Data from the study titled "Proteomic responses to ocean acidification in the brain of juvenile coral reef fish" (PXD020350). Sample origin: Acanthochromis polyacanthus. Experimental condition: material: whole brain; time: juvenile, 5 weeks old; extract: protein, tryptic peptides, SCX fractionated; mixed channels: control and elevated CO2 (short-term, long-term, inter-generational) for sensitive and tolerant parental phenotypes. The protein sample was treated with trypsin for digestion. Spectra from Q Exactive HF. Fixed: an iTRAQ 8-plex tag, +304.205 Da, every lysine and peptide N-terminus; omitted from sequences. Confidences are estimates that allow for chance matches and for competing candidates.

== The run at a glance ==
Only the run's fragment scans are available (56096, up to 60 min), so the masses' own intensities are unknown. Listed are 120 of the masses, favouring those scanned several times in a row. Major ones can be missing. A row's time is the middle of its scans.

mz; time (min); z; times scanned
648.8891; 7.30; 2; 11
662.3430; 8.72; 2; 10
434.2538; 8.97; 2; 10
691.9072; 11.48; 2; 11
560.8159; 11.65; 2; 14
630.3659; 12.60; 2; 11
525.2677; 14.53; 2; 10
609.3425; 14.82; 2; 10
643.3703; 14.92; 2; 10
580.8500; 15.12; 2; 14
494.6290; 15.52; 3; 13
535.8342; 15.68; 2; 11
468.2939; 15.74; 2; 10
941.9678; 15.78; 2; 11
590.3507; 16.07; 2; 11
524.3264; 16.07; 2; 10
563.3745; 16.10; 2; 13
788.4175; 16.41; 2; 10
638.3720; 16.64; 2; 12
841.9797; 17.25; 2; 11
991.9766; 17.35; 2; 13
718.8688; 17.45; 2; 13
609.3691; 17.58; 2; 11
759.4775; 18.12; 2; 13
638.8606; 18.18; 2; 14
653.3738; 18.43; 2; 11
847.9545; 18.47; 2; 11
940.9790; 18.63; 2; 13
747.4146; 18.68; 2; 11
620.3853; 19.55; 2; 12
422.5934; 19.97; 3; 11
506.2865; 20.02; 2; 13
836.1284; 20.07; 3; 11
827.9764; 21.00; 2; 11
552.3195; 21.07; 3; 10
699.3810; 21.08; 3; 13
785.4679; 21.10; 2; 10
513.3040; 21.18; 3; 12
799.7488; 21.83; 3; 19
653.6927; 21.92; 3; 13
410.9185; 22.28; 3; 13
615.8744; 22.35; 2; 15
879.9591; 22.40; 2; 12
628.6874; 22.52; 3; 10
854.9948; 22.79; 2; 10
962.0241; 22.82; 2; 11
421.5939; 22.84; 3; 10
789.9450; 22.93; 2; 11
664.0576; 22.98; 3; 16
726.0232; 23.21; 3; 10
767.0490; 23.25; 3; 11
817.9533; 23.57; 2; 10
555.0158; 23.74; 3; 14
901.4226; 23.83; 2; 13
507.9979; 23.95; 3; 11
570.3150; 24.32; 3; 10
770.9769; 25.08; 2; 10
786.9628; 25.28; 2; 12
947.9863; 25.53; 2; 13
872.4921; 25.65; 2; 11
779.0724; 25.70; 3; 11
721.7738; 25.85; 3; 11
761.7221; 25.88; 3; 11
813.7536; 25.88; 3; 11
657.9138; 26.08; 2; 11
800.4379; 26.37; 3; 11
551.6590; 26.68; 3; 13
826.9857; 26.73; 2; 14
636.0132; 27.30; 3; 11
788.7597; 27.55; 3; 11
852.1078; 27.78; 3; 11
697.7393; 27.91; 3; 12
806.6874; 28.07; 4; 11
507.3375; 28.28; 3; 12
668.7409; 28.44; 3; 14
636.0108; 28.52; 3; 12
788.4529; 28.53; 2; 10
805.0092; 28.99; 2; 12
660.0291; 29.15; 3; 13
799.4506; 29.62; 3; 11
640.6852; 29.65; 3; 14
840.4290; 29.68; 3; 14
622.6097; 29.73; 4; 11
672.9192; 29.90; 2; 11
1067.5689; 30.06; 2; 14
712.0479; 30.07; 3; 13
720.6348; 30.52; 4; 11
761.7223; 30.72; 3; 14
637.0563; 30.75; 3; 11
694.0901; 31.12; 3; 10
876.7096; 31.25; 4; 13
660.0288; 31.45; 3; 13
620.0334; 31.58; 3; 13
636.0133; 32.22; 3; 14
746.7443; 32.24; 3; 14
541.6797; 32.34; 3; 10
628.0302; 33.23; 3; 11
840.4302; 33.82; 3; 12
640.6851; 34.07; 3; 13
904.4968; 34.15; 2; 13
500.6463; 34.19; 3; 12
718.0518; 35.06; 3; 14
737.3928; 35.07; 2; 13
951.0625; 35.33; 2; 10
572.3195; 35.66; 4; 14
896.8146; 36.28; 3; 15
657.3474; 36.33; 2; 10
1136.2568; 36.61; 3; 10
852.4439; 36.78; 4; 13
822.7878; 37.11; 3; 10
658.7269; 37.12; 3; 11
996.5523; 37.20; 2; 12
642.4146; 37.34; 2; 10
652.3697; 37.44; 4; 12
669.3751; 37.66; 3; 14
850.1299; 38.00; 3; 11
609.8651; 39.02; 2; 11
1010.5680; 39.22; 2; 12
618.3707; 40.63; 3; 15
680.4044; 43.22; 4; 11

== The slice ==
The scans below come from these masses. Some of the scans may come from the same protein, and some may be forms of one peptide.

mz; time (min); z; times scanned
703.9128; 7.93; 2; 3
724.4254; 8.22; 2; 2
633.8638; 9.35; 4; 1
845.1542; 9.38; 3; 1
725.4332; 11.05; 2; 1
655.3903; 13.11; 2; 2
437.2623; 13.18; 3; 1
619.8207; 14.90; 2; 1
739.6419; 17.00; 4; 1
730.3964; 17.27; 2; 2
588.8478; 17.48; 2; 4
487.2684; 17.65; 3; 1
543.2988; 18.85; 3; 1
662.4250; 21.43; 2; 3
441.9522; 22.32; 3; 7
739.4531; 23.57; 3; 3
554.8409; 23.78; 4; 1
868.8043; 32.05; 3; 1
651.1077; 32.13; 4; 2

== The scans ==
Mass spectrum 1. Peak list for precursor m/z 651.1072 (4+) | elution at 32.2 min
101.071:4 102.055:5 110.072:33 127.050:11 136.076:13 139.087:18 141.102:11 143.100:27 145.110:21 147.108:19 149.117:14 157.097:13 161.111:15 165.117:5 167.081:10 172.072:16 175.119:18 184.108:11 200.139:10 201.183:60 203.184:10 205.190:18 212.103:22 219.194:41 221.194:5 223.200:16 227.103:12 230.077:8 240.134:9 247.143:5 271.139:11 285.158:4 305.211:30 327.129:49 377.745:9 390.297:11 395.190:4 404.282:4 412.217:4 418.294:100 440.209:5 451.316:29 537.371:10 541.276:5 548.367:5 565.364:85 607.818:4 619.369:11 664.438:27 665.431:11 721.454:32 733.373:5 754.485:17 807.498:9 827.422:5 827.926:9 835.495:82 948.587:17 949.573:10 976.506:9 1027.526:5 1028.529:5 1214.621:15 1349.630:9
Fragment annotation:
| m/z | ion |
|---|---|
| 451.316 | y1 +K |
| 754.485 | y3 +FR |
| 377.745 | y3++ |
| 1214.621 | y7 |
| 607.818 | y7++ |
| 827.422 | y11++ |
| 418.294 | b1 +L |
| 565.364 | b2 +F |
| 664.438 | b3 +V |
| 721.454 | b4 +G |
| 835.495 | b5 +N |
| 948.587 | b6 +L |
| 390.297 | a1 |
| 537.371 | a2 |
| 807.498 | a5 |
| 271.139 | internal VGN |
| 327.129 | internal PND |
| 102.055 | immonium E |
| 305.211 | whole tag |
| 827.926 | y11++ iso1 |
ID: LFVGNLPNDITEDDFRK
Chance of being right: 99%
Source protein: Splicing factor proline/glutamine-rich (A0A3Q1FTV8)

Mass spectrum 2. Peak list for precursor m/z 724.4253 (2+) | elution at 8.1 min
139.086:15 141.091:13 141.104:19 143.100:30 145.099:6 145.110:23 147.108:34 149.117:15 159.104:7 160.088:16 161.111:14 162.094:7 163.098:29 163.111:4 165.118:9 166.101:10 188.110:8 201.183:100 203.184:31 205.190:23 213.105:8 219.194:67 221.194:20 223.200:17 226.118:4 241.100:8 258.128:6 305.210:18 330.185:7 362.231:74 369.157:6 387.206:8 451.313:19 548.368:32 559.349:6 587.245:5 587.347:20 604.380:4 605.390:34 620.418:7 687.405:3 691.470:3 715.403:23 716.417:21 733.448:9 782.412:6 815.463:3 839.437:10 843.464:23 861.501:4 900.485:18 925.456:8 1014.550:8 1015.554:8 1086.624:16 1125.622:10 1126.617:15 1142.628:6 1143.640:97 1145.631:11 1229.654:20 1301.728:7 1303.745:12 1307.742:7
Fragment annotation:
| m/z | ion |
|---|---|
| 451.313 | y1 +K |
| 548.368 | y2 +P |
| 605.390 | y3 +G |
| 733.448 | y4 +Q |
| 861.501 | y5 +Q |
| 1086.624 | y7 +PQ |
| 362.231 | b1 +G |
| 587.347 | b3 +PQ |
| 715.403 | b4 +Q |
| 843.464 | b5 +Q |
| 900.485 | b6 +G |
| 716.417 | y4-NH3 |
| 559.349 | a3 |
| 687.405 | a4 |
| 815.463 | a5 |
| 305.210 | whole tag |
ID: GPQQQGPK
Chance of being right: 99%
Source protein: Splicing factor proline/glutamine-rich (A0A3Q1FTV8)

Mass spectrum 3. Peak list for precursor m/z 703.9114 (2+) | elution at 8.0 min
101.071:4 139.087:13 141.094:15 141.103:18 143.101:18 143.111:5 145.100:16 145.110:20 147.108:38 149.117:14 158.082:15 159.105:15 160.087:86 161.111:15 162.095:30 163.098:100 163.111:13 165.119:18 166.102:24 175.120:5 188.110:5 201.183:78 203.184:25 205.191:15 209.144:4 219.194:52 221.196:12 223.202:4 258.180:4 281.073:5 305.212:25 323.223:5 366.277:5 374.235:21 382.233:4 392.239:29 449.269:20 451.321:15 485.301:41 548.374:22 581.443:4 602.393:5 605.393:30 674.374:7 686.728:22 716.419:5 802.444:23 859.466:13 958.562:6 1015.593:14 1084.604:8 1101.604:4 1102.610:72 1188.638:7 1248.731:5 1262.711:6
Fragment annotation:
| m/z | ion |
|---|---|
| 451.321 | y1 +K |
| 548.374 | y2 +P |
| 605.393 | y3 +G |
| 958.562 | y6 +PQQ |
| 1015.593 | y7 +G |
| 392.239 | b1 +S |
| 449.269 | b2 +G |
| 674.374 | b4 +PQ |
| 802.444 | b5 +Q |
| 859.466 | b6 +G |
| 716.419 | y4-NH3 |
| 101.071 | immonium Q |
ID: SGPQQGPK
Chance of being right: 99%
Source protein: Splicing factor proline/glutamine-rich (A0A3Q1FTV8)

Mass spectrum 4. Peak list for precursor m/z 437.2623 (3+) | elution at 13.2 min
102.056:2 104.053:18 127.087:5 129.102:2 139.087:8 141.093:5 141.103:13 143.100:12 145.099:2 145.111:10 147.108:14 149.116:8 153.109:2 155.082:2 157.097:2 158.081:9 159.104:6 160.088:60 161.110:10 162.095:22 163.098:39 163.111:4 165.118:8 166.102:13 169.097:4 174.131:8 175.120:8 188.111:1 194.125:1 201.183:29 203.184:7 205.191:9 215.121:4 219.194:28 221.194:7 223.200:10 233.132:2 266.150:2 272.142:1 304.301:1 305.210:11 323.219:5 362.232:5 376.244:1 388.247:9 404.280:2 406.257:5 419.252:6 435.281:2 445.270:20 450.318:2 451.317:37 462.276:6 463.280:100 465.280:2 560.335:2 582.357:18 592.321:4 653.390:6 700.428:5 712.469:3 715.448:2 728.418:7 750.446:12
Fragment annotation:
| m/z | ion |
|---|---|
| 451.317 | y1 +K |
| 582.357 | y2 +M |
| 653.390 | y3 +A |
| 750.446 | y4 +P |
| 406.257 | b1 +T |
| 463.280 | b2 +G |
| 560.335 | b3 +P |
| 728.418 | b5 +PA |
| 445.270 | b2-H2O |
| 435.281 | a2 |
| 700.428 | a5 |
| 266.150 | internal PPA |
| 104.053 | immonium M |
| 305.210 | whole tag |
ID: TGPPAMK
Chance of being right: 99%
Source protein: Splicing factor proline/glutamine-rich (A0A3Q1FTV8)

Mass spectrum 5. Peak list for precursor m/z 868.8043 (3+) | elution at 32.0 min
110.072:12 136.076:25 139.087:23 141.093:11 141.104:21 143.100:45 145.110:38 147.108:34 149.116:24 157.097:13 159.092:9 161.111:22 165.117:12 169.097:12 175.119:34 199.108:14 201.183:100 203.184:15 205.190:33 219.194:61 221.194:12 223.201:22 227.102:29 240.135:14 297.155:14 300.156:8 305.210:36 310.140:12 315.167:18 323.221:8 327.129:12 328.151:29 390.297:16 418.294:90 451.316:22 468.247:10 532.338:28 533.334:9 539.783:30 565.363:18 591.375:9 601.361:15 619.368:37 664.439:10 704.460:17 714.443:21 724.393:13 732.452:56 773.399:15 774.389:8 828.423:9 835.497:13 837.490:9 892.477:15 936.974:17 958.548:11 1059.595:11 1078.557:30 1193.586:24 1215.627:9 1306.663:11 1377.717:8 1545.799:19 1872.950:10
Fragment annotation: nothing assigned
ID: no peptide assigned

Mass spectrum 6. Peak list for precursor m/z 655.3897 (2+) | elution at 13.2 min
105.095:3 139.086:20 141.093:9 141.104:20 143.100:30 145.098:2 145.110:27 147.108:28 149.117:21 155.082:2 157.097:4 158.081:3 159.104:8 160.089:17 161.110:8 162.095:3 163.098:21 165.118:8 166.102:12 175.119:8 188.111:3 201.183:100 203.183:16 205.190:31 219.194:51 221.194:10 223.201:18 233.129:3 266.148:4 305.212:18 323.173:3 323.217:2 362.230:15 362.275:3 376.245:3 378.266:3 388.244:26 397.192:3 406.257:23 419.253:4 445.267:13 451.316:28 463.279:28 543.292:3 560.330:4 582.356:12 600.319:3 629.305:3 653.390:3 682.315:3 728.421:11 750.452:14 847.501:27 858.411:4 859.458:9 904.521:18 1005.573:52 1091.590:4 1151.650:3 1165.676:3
The same neutral mass as scan 4, at another charge and at about the same time. Recurring here: scan 4's b1, b2, b3, b5, y1, y2, y3 and y4.
Fragment annotation:
| m/z | ion |
|---|---|
| 451.316 | y1 +K |
| 582.356 | y2 +M |
| 653.390 | y3 +A |
| 750.452 | y4 +P |
| 847.501 | y5 +P |
| 904.521 | y6 +G |
| 406.257 | b1 +T |
| 463.279 | b2 +G |
| 560.330 | b3 +P |
| 728.421 | b5 +PA |
| 859.458 | b6 +M |
| 445.267 | b2-H2O |
| 378.266 | a1 |
| 266.148 | internal PPA |
| 305.212 | whole tag |
ID: TGPPAMK
Chance of being right: 99%
Source protein: Splicing factor proline/glutamine-rich (A0A3Q1FTV8)

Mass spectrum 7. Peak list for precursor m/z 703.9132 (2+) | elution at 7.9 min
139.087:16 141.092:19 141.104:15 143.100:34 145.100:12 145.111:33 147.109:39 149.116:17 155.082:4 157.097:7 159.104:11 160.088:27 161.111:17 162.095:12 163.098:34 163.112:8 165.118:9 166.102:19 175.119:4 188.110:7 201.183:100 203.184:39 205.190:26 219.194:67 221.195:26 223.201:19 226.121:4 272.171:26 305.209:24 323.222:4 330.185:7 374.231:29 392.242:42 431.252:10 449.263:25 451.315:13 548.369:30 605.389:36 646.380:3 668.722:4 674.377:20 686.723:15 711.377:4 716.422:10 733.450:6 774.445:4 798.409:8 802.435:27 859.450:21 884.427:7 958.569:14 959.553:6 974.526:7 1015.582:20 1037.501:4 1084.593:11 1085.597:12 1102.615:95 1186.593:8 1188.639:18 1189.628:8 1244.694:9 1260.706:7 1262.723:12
Same precursor as scan 3 and at about the same time. The peaks in common include that scan's b4, b5, b6, y1, y2, y3, y6 and y7.
Fragment annotation:
| m/z | ion |
|---|---|
| 451.315 | y1 +K |
| 548.369 | y2 +P |
| 605.389 | y3 +G |
| 733.450 | y4 +Q |
| 431.252 | y5++ +Q |
| 958.569 | y6 +P |
| 1015.582 | y7 +G |
| 392.242 | b1 +S |
| 449.263 | b2 +G |
| 674.377 | b4 +PQ |
| 802.435 | b5 +Q |
| 859.450 | b6 +G |
| 716.422 | y4-NH3 |
| 646.380 | a4 |
| 305.209 | whole tag |
ID: SGPQQGPK
Chance of being right: 99%
Source protein: Splicing factor proline/glutamine-rich (A0A3Q1FTV8)

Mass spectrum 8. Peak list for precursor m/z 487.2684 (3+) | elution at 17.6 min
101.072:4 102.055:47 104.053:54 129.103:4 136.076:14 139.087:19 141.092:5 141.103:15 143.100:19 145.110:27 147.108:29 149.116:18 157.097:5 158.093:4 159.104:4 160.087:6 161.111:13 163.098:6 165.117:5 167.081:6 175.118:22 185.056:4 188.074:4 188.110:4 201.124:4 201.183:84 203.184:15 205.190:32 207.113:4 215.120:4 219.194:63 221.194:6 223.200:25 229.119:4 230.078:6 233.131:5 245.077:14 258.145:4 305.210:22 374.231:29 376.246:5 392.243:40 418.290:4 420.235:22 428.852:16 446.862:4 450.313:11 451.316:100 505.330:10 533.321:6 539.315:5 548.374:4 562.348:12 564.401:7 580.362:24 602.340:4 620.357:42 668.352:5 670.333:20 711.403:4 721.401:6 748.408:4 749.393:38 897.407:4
Fragment annotation:
| m/z | ion |
|---|---|
| 451.316 | y1 +K |
| 580.362 | y2 +E |
| 711.403 | y3 +M |
| 392.243 | b1 +S |
| 505.330 | b2 +L |
| 620.357 | b3 +D |
| 749.393 | b4 +E |
| 562.348 | y2-H2O |
| 602.340 | b3-H2O |
| 721.401 | a4 |
| 102.055 | immonium E |
| 104.053 | immonium M |
ID: SLDEMEK
Chance of being right: 99%
Source protein: Splicing factor proline/glutamine-rich (A0A3Q1FTV8)

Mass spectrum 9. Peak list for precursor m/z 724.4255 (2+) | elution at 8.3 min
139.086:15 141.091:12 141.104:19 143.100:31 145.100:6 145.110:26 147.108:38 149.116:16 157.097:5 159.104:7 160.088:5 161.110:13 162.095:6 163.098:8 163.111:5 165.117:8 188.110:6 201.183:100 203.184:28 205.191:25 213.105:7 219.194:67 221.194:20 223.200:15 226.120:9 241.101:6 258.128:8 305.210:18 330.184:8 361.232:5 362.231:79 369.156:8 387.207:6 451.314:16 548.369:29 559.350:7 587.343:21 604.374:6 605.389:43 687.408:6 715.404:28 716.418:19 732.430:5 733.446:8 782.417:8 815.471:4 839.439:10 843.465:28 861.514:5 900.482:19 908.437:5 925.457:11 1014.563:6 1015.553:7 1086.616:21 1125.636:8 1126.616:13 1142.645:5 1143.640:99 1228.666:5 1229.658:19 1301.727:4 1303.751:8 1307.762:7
Same precursor as scan 2 and at about the same time. Shared peaks include scan 2's b5, b6, y1, y2, y3, y4, y5 and y7.
Fragment annotation:
| m/z | ion |
|---|---|
| 451.314 | y1 +K |
| 548.369 | y2 +P |
| 605.389 | y3 +G |
| 733.446 | y4 +Q |
| 861.514 | y5 +Q |
| 1086.616 | y7 +PQ |
| 362.231 | b1 +G |
| 587.343 | b3 +PQ |
| 715.404 | b4 +Q |
| 843.465 | b5 +Q |
| 900.482 | b6 +G |
| 716.418 | y4-NH3 |
| 559.350 | a3 |
| 687.408 | a4 |
| 305.210 | whole tag |
ID: GPQQQGPK
Chance of being right: 99%
Source protein: Splicing factor proline/glutamine-rich (A0A3Q1FTV8)

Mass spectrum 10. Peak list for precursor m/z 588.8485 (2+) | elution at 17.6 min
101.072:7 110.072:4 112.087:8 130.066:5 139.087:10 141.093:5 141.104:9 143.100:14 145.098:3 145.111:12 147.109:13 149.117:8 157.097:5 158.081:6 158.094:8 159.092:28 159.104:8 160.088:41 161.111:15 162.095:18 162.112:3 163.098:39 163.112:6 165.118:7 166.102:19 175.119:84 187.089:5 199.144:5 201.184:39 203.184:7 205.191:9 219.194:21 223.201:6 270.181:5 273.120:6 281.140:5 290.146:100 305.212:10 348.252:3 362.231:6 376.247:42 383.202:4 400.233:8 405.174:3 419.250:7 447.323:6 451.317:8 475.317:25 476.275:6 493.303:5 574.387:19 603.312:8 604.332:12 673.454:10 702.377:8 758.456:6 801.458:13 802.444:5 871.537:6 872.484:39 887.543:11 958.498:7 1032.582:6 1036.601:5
Fragment annotation:
| m/z | ion |
|---|---|
| 175.119 | y1 +R |
| 290.146 | y2 +D |
| 405.174 | y3 +D |
| 603.312 | y5 +VV |
| 702.377 | y6 +V |
| 801.458 | y7 +V |
| 376.247 | b1 +A |
| 475.317 | b2 +V |
| 574.387 | b3 +V |
| 673.454 | b4 +V |
| 887.543 | b6 +VD |
| 158.094 | y1-NH3 |
| 273.120 | y2-NH3 |
| 348.252 | a1 |
| 447.323 | a2 |
| 112.087 | immonium R-NH3 |
| 305.212 | whole tag |
ID: AVVVVDDR
Chance of being right: 99%
Source protein: Splicing factor proline/glutamine-rich (A0A3Q1FTV8)

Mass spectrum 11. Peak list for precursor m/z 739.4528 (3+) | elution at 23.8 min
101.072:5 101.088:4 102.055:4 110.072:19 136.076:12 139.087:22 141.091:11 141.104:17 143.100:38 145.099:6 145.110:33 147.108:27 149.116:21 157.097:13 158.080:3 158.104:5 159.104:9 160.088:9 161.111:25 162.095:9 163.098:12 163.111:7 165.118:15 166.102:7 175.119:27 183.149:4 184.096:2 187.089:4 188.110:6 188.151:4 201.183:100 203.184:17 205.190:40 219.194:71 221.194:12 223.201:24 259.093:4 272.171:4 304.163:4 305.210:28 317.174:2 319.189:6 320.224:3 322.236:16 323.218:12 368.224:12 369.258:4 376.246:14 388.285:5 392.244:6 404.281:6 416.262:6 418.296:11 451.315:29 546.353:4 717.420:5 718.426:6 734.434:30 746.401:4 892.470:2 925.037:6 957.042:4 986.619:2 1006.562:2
Fragment annotation:
| m/z | ion |
|---|---|
| 451.315 | y1 +K |
| 319.189 | y3++ +GE |
| 734.434 | y4 +P |
| 376.246 | b1 +A |
| 717.420 | y4-NH3 |
| 986.619 | b7-CH4SO |
| 102.055 | immonium E |
| 305.210 | whole tag |
ID: ATLSM[Oxidation]LLKPGEK
Chance of being right: 90%
Source protein: Splicing factor proline/glutamine-rich (A0A3Q1FTV8)

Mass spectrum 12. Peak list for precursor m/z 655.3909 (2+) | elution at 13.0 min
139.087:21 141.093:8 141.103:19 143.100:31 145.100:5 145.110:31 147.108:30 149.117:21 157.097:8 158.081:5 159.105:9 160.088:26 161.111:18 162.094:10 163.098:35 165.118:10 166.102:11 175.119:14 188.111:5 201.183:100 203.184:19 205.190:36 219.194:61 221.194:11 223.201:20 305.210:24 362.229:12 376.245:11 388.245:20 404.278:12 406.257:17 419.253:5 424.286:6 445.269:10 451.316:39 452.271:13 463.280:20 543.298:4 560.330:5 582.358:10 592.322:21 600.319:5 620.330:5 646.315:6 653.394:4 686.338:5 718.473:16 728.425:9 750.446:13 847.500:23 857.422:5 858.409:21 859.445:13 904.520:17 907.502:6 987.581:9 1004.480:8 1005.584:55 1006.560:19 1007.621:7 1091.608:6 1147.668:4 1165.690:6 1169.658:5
The same neutral mass as scan 4, in a different charge state and at about the same time. Shared peaks include that scan's b1, b2, b3, b5, y1, y2, y3 and y4.
Fragment annotation:
| m/z | ion |
|---|---|
| 451.316 | y1 +K |
| 582.358 | y2 +M |
| 653.394 | y3 +A |
| 750.446 | y4 +P |
| 847.500 | y5 +P |
| 904.520 | y6 +G |
| 406.257 | b1 +T |
| 463.280 | b2 +G |
| 560.330 | b3 +P |
| 728.425 | b5 +PA |
| 445.269 | b2-H2O |
| 305.210 | whole tag |
ID: TGPPAMK
Chance of being right: 99%
Source protein: Splicing factor proline/glutamine-rich (A0A3Q1FTV8)

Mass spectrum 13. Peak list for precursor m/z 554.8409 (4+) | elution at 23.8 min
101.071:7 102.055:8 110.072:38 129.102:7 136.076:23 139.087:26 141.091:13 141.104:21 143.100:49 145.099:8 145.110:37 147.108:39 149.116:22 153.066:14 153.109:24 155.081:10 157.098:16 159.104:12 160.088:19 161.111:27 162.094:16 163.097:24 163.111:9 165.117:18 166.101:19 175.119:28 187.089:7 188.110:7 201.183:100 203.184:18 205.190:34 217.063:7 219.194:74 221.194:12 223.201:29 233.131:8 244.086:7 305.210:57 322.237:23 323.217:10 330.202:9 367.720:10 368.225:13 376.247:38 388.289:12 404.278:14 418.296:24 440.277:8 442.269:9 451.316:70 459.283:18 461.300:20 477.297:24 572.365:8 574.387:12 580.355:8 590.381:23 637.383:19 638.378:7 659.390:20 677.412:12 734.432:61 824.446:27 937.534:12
The same neutral mass as scan 11, in a different charge state and at about the same time. The peaks in common include scan 11's b1, y1 and y4.
Fragment annotation:
| m/z | ion |
|---|---|
| 451.316 | y1 +K |
| 580.355 | y2 +E |
| 637.383 | y3 +G |
| 734.432 | y4 +P |
| 367.720 | y4++ |
| 376.247 | b1 +A |
| 477.297 | b2 +T |
| 590.381 | b3 +L |
| 677.412 | b4 +S |
| 824.446 | b5 +M[Oxidation] |
| 937.534 | b6 +L |
| 459.283 | b2-H2O |
| 572.365 | b3-H2O |
| 102.055 | immonium E |
| 305.210 | whole tag |
ID: ATLSM[Oxidation]LLKPGEK
Chance of being right: 99%
Source protein: Splicing factor proline/glutamine-rich (A0A3Q1FTV8)

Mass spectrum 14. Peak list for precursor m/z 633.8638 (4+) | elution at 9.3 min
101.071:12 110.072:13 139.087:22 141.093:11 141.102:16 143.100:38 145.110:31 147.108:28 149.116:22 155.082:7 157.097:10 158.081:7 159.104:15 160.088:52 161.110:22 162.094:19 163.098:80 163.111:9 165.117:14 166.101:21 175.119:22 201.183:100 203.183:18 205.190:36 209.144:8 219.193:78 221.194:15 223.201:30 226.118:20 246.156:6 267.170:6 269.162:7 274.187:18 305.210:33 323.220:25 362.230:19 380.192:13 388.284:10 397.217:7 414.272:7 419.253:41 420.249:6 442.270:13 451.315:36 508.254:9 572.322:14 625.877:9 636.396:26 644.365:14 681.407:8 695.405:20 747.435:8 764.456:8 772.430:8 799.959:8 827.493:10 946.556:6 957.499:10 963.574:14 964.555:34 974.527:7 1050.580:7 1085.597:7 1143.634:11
Fragment annotation:
| m/z | ion |
|---|---|
| 451.315 | y1 +K |
| 636.396 | y3 +GQ |
| 764.456 | y4 +Q |
| 1143.634 | y8 |
| 572.322 | y8++ |
| 362.230 | b1 +G |
| 419.253 | b2 +G |
| 644.365 | b4 +PQ |
| 772.430 | b5 +Q |
| 957.499 | b7 +GQ |
| 695.405 | b8++ +K |
| 747.435 | y4-NH3 |
| 101.071 | immonium Q |
| 305.210 | whole tag |
ID: GGPQQGQKPGPQQGQK
Chance of being right: 99%
Source protein: Splicing factor proline/glutamine-rich (A0A3Q1FTV8)

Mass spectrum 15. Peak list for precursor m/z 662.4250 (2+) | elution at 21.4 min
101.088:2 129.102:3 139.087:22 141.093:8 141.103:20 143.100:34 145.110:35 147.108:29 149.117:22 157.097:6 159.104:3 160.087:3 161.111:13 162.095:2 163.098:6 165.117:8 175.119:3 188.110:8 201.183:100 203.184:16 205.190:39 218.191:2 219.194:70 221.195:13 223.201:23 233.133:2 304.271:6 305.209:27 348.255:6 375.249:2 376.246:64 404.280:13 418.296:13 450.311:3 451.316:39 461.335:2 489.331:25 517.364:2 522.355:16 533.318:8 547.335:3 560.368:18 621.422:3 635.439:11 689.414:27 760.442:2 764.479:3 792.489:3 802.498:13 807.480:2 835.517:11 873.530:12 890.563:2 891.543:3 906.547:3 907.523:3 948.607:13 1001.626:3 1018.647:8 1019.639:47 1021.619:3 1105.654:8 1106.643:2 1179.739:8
Fragment annotation:
| m/z | ion |
|---|---|
| 451.316 | y1 +K |
| 522.355 | y2 +A |
| 635.439 | y3 +I |
| 764.479 | y4 +E |
| 835.517 | y5 +A |
| 948.607 | y6 +L |
| 376.246 | b1 +A |
| 489.331 | b2 +L |
| 560.368 | b3 +A |
| 689.414 | b4 +E |
| 802.498 | b5 +I |
| 873.530 | b6 +A |
| 348.255 | a1 |
| 461.335 | a2 |
| 305.209 | whole tag |
ID: ALAEIAK
Chance of being right: 99%
Source protein: Splicing factor proline/glutamine-rich (A0A3Q1FTV8)

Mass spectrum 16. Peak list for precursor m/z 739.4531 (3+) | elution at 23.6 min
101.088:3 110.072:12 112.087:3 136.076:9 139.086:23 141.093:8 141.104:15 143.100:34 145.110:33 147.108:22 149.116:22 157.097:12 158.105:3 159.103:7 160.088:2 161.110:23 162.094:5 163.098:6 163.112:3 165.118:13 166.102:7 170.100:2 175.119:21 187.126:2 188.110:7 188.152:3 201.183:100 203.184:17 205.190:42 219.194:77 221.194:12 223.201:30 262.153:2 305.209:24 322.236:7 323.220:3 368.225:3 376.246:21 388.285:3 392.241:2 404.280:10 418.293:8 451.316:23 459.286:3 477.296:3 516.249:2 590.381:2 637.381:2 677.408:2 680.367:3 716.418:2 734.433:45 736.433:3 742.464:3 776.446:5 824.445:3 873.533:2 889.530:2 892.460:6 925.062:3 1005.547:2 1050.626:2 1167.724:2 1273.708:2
Same precursor as scan 11 and at about the same time. Shared peaks include scan 11's b1, y1 and y4.
Fragment annotation:
| m/z | ion |
|---|---|
| 451.316 | y1 +K |
| 637.381 | y3 +GE |
| 734.433 | y4 +P |
| 376.246 | b1 +A |
| 477.296 | b2 +T |
| 590.381 | b3 +L |
| 677.408 | b4 +S |
| 824.445 | b5 +M[Oxidation] |
| 716.418 | y4-H2O |
| 459.286 | b2-H2O |
| 873.533 | b6-CH4SO |
| 305.209 | whole tag |
ID: ATLSM[Oxidation]LLKPGEK
Chance of being right: 90%
Source protein: Splicing factor proline/glutamine-rich (A0A3Q1FTV8)

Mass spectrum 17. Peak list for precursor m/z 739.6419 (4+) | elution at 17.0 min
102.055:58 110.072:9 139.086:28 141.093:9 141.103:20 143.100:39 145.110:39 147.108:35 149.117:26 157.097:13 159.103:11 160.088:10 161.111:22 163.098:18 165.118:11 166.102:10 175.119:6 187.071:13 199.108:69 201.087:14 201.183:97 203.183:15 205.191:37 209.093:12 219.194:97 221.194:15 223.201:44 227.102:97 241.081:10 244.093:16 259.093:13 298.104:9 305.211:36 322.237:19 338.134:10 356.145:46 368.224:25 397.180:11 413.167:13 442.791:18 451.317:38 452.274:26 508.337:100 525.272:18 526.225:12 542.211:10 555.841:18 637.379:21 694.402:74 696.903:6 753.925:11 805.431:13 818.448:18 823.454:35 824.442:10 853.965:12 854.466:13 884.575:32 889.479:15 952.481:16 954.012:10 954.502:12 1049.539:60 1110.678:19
Fragment annotation:
| m/z | ion |
|---|---|
| 451.317 | y1 +K |
| 508.337 | y2 +G |
| 637.379 | y3 +E |
| 694.402 | y4 +G |
| 823.454 | y5 +E |
| 952.481 | y6 +E |
| 1049.539 | y7 +P |
| 525.272 | y7++ |
| 452.274 | b1 +F |
| 884.575 | b2 +K |
| 442.791 | b2++ |
| 1110.678 | b4 +PE |
| 555.841 | b4++ |
| 696.903 | b7++ +PAN |
| 753.925 | b8++ +N |
| 818.448 | b9++ +E |
| 853.965 | b10++ +A |
| 889.479 | b11++ +A |
| 954.012 | b12++ +E |
| 805.431 | y5-H2O |
| 244.093 | internal GEG |
| 338.134 | internal EPE-H2O |
| 356.145 | internal EPE |
| 397.180 | internal PANN |
| 413.167 | internal PEEG |
| 526.225 | internal PANNE |
| 542.211 | internal PEEGE |
| 102.055 | immonium E |
| 305.211 | whole tag |
| 854.466 | b10++ iso1 |
ID: FKPEPANNEAAEPEEGEGK
Chance of being right: 99%
Source protein: Splicing factor proline/glutamine-rich (A0A3Q1FTV8)

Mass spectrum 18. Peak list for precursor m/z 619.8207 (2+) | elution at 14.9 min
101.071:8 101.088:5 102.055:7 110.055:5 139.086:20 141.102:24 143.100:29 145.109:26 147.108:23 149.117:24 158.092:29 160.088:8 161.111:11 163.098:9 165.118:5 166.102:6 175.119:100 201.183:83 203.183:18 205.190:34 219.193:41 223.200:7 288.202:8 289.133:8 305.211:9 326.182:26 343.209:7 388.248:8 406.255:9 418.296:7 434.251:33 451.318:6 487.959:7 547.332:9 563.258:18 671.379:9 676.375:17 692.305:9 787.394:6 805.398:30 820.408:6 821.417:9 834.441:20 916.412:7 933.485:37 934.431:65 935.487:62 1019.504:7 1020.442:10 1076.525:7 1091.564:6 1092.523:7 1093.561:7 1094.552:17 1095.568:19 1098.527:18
Fragment annotation:
| m/z | ion |
|---|---|
| 175.119 | y1 +R |
| 563.258 | y4 +EQM |
| 692.305 | y5 +E |
| 805.398 | y6 +I |
| 434.251 | b1 +E |
| 547.332 | b2 +I |
| 676.375 | b3 +E |
| 933.485 | b5 +EQ |
| 158.092 | y1-NH3 |
| 289.133 | y2-NH3 |
| 406.255 | a1 |
| 101.071 | immonium Q |
| 102.055 | immonium E |
| 305.211 | whole tag |
ID: EIEEQMR
Chance of being right: 60%
Source protein: Splicing factor proline/glutamine-rich (A0A3Q1FTV8), if the peptide is right

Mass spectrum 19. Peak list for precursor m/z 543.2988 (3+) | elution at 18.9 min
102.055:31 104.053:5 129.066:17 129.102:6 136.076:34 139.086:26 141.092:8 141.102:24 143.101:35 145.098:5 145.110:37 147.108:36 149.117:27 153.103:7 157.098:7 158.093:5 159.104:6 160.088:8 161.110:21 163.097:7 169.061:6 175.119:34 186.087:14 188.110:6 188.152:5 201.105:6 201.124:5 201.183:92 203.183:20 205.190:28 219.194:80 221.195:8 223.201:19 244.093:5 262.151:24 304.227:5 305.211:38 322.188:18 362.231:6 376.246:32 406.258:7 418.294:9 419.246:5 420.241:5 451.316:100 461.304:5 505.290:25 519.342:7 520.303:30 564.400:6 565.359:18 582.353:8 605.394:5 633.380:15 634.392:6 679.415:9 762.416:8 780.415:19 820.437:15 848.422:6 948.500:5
Fragment annotation:
| m/z | ion |
|---|---|
| 451.316 | y1 +K |
| 582.353 | y2 +M |
| 679.415 | y3 +P |
| 376.246 | b1 +A |
| 505.290 | b2 +E |
| 848.422 | b5 +LDD |
| 102.055 | immonium E |
| 104.053 | immonium M |
| 305.211 | whole tag |
ID: AELDDTPMK
Chance of being right: 80%
Source protein: Splicing factor proline/glutamine-rich (A0A3Q1FTV8), if the peptide is right

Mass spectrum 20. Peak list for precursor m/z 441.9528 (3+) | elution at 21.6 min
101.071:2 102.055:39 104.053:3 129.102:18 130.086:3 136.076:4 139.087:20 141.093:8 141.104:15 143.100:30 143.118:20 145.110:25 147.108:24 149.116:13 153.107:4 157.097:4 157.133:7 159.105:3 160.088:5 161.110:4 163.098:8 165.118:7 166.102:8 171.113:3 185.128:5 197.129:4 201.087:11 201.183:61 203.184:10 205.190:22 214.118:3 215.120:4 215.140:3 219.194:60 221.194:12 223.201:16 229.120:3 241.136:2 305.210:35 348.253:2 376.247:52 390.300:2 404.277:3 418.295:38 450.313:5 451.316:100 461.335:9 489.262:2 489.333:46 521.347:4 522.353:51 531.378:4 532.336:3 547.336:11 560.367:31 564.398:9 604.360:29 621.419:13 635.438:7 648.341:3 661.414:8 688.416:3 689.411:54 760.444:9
The same neutral mass as scan 15, in a different charge state and at about the same time. The peaks in common include scan 15's b1, b2, b3, b4, y1, y2 and y3.
Fragment annotation:
| m/z | ion |
|---|---|
| 451.316 | y1 +K |
| 522.353 | y2 +A |
| 635.438 | y3 +I |
| 376.247 | b1 +A |
| 489.333 | b2 +L |
| 560.367 | b3 +A |
| 689.411 | b4 +E |
| 348.253 | a1 |
| 461.335 | a2 |
| 661.414 | a4 |
| 102.055 | immonium E |
| 305.210 | whole tag |
ID: ALAEIAK
Chance of being right: 98%
Source protein: Splicing factor proline/glutamine-rich (A0A3Q1FTV8)

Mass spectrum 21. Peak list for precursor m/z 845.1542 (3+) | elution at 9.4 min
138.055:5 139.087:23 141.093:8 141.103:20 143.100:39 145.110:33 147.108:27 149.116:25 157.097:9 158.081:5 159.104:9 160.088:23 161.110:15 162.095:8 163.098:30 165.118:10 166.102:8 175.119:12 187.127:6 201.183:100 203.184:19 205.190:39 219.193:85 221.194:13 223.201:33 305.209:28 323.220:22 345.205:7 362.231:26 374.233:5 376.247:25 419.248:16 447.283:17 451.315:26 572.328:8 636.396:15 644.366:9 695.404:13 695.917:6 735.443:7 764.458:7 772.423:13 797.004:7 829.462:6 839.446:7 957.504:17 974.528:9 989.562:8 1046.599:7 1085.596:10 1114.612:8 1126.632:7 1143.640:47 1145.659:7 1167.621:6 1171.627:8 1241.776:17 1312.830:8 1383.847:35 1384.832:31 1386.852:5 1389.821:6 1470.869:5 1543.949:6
Fragment annotation:
| m/z | ion |
|---|---|
| 451.315 | y1 +K |
| 636.396 | y3 +GQ |
| 764.458 | y4 +Q |
| 989.562 | y6 +PQ |
| 1046.599 | y7 +G |
| 1143.640 | y8 +P |
| 572.328 | y8++ |
| 362.231 | b1 +G |
| 419.248 | b2 +G |
| 644.366 | b4 +PQ |
| 772.423 | b5 +Q |
| 829.462 | b6 +G |
| 957.504 | b7 +Q |
| 1389.821 | b8 +K |
| 695.404 | b8++ |
| 1126.632 | y8-NH3 |
ID: GGPQQGQKPGPQQGQK via the M+1 peak
Chance of being right: 99%
Source protein: Splicing factor proline/glutamine-rich (A0A3Q1FTV8)

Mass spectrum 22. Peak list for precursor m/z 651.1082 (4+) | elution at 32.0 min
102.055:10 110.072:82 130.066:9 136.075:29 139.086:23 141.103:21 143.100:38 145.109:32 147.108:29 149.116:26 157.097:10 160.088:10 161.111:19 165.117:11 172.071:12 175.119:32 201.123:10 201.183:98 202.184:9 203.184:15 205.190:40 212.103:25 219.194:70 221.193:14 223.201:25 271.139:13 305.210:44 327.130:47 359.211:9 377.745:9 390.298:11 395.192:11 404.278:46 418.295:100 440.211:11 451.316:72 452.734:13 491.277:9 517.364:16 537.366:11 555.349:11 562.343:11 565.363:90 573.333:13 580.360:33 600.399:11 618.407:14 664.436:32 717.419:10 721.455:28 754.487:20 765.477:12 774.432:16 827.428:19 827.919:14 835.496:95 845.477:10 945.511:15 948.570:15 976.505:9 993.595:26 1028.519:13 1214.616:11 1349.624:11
The same precursor as scan 1 and at about the same time. The peaks in common include that scan's b4, b5, b6, y1, y3, y3++, y7 and y11++.
Fragment annotation:
| m/z | ion |
|---|---|
| 451.316 | y1 +K |
| 754.487 | y3 +FR |
| 377.745 | y3++ |
| 1214.616 | y7 |
| 827.428 | y11++ |
| 418.295 | b1 +L |
| 565.363 | b2 +F |
| 664.436 | b3 +V |
| 721.455 | b4 +G |
| 835.496 | b5 +N |
| 948.570 | b6 +L |
| 390.298 | a1 |
| 537.366 | a2 |
| 271.139 | internal VGN |
| 327.130 | internal PND |
| 440.211 | internal LPND |
| 102.055 | immonium E |
| 305.210 | whole tag |
ID: LFVGNLPNDITEDDFRK
Chance of being right: 99%
Source protein: Splicing factor proline/glutamine-rich (A0A3Q1FTV8)
Likely interfering peptide: VITFIDLAGHEK/3 at m/z 651.05, with b2 517.364, y2 580.360, b3 618.407, y3 717.419, b4 765.477, y5 845.477, b6 993.595

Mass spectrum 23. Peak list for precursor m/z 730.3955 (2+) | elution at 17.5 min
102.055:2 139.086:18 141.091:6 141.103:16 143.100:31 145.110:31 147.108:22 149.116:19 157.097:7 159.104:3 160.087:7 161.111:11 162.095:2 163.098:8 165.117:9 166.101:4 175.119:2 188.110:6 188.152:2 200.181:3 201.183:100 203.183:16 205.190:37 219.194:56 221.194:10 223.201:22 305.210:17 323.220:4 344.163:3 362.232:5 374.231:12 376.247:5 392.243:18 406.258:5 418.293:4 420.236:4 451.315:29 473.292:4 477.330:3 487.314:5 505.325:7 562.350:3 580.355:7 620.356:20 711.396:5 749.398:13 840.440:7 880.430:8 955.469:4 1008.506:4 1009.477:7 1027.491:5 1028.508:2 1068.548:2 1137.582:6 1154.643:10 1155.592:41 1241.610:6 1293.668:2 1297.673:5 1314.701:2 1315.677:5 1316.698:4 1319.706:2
The same neutral mass as scan 8, at another charge and at about the same time. Recurring here: that scan's b1, b2, b3, b4, y1, y2 and y3.
Fragment annotation:
| m/z | ion |
|---|---|
| 451.315 | y1 +K |
| 580.355 | y2 +E |
| 711.396 | y3 +M |
| 840.440 | y4 +E |
| 955.469 | y5 +D |
| 1068.548 | y6 +L |
| 392.243 | b1 +S |
| 505.325 | b2 +L |
| 620.356 | b3 +D |
| 749.398 | b4 +E |
| 880.430 | b5 +M |
| 1009.477 | b6 +E |
| 562.350 | y2-H2O |
| 487.314 | b2-H2O |
| 477.330 | a2 |
| 102.055 | immonium E |
| 305.210 | whole tag |
ID: SLDEMEK
Chance of being right: 99%
Source protein: Splicing factor proline/glutamine-rich (A0A3Q1FTV8)

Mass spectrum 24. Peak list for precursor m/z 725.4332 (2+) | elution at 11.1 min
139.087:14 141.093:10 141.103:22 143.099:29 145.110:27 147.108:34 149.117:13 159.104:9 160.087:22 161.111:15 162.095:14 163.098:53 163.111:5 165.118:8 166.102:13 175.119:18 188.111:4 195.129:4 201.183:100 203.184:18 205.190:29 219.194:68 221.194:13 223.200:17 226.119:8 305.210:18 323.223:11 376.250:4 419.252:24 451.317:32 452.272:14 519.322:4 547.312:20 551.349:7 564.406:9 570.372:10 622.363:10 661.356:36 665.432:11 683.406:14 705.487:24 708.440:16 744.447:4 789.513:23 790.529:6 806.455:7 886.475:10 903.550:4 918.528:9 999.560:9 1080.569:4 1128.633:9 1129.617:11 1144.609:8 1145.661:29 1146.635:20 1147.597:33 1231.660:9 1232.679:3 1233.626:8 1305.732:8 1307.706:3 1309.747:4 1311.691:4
Fragment annotation:
| m/z | ion |
|---|---|
| 451.317 | y1 +K |
| 564.406 | y2 +L |
| 789.513 | y4 +PQ |
| 903.550 | y5 +N |
| 419.252 | b1 +N |
| 547.312 | b2 +Q |
| 661.356 | b3 +N |
| 886.475 | b5 +PQ |
| 999.560 | b6 +L |
| 519.322 | a2 |
| 305.210 | whole tag |
ID: NQNPQLK
Chance of being right: 99%
Source protein: Splicing factor proline/glutamine-rich (A0A3Q1FTV8)

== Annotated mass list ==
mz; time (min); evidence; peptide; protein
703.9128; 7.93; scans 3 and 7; SGPQQGPK; Splicing factor proline/glutamine-rich (A0A3Q1FTV8)
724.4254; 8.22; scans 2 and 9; GPQQQGPK; Splicing factor proline/glutamine-rich (A0A3Q1FTV8)
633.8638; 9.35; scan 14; GGPQQGQKPGPQQGQK; Splicing factor proline/glutamine-rich (A0A3Q1FTV8)
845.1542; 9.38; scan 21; GGPQQGQKPGPQQGQK via the M+1 peak; Splicing factor proline/glutamine-rich (A0A3Q1FTV8)
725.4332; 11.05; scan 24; NQNPQLK; Splicing factor proline/glutamine-rich (A0A3Q1FTV8)
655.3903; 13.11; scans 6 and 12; TGPPAMK; Splicing factor proline/glutamine-rich (A0A3Q1FTV8)
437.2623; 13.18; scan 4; TGPPAMK; Splicing factor proline/glutamine-rich (A0A3Q1FTV8)
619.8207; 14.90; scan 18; EIEEQMR (uncertain); Splicing factor proline/glutamine-rich (A0A3Q1FTV8), if the peptide is right
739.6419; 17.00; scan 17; FKPEPANNEAAEPEEGEGK; Splicing factor proline/glutamine-rich (A0A3Q1FTV8)
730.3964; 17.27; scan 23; SLDEMEK; Splicing factor proline/glutamine-rich (A0A3Q1FTV8)
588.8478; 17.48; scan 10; AVVVVDDR; Splicing factor proline/glutamine-rich (A0A3Q1FTV8)
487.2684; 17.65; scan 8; SLDEMEK; Splicing factor proline/glutamine-rich (A0A3Q1FTV8)
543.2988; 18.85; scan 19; AELDDTPMK (uncertain); Splicing factor proline/glutamine-rich (A0A3Q1FTV8), if the peptide is right
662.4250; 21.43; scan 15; ALAEIAK; Splicing factor proline/glutamine-rich (A0A3Q1FTV8)
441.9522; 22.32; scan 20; ALAEIAK; Splicing factor proline/glutamine-rich (A0A3Q1FTV8)
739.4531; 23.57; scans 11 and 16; ATLSM[Oxidation]LLKPGEK; Splicing factor proline/glutamine-rich (A0A3Q1FTV8)
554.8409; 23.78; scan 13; ATLSM[Oxidation]LLKPGEK; Splicing factor proline/glutamine-rich (A0A3Q1FTV8)
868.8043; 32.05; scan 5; unlabelled; -
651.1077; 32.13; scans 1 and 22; LFVGNLPNDITEDDFRK; Splicing factor proline/glutamine-rich (A0A3Q1FTV8)

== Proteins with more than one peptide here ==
- Scans 1, 2, 3, 4, 6, 7, 8, 9, 10, 11, 12, 13, 14, 15, 16, 17, 20, 21, 22, 23 and 24: 11 peptides of Splicing factor proline/glutamine-rich (A0A3Q1FTV8). These scans cover residues 136-142, 169-200, 240-265, 269-280, 288-304, 332-338, 389-396 and 485-491 of its 680 residues. Scans 18 and 19 may belong here too.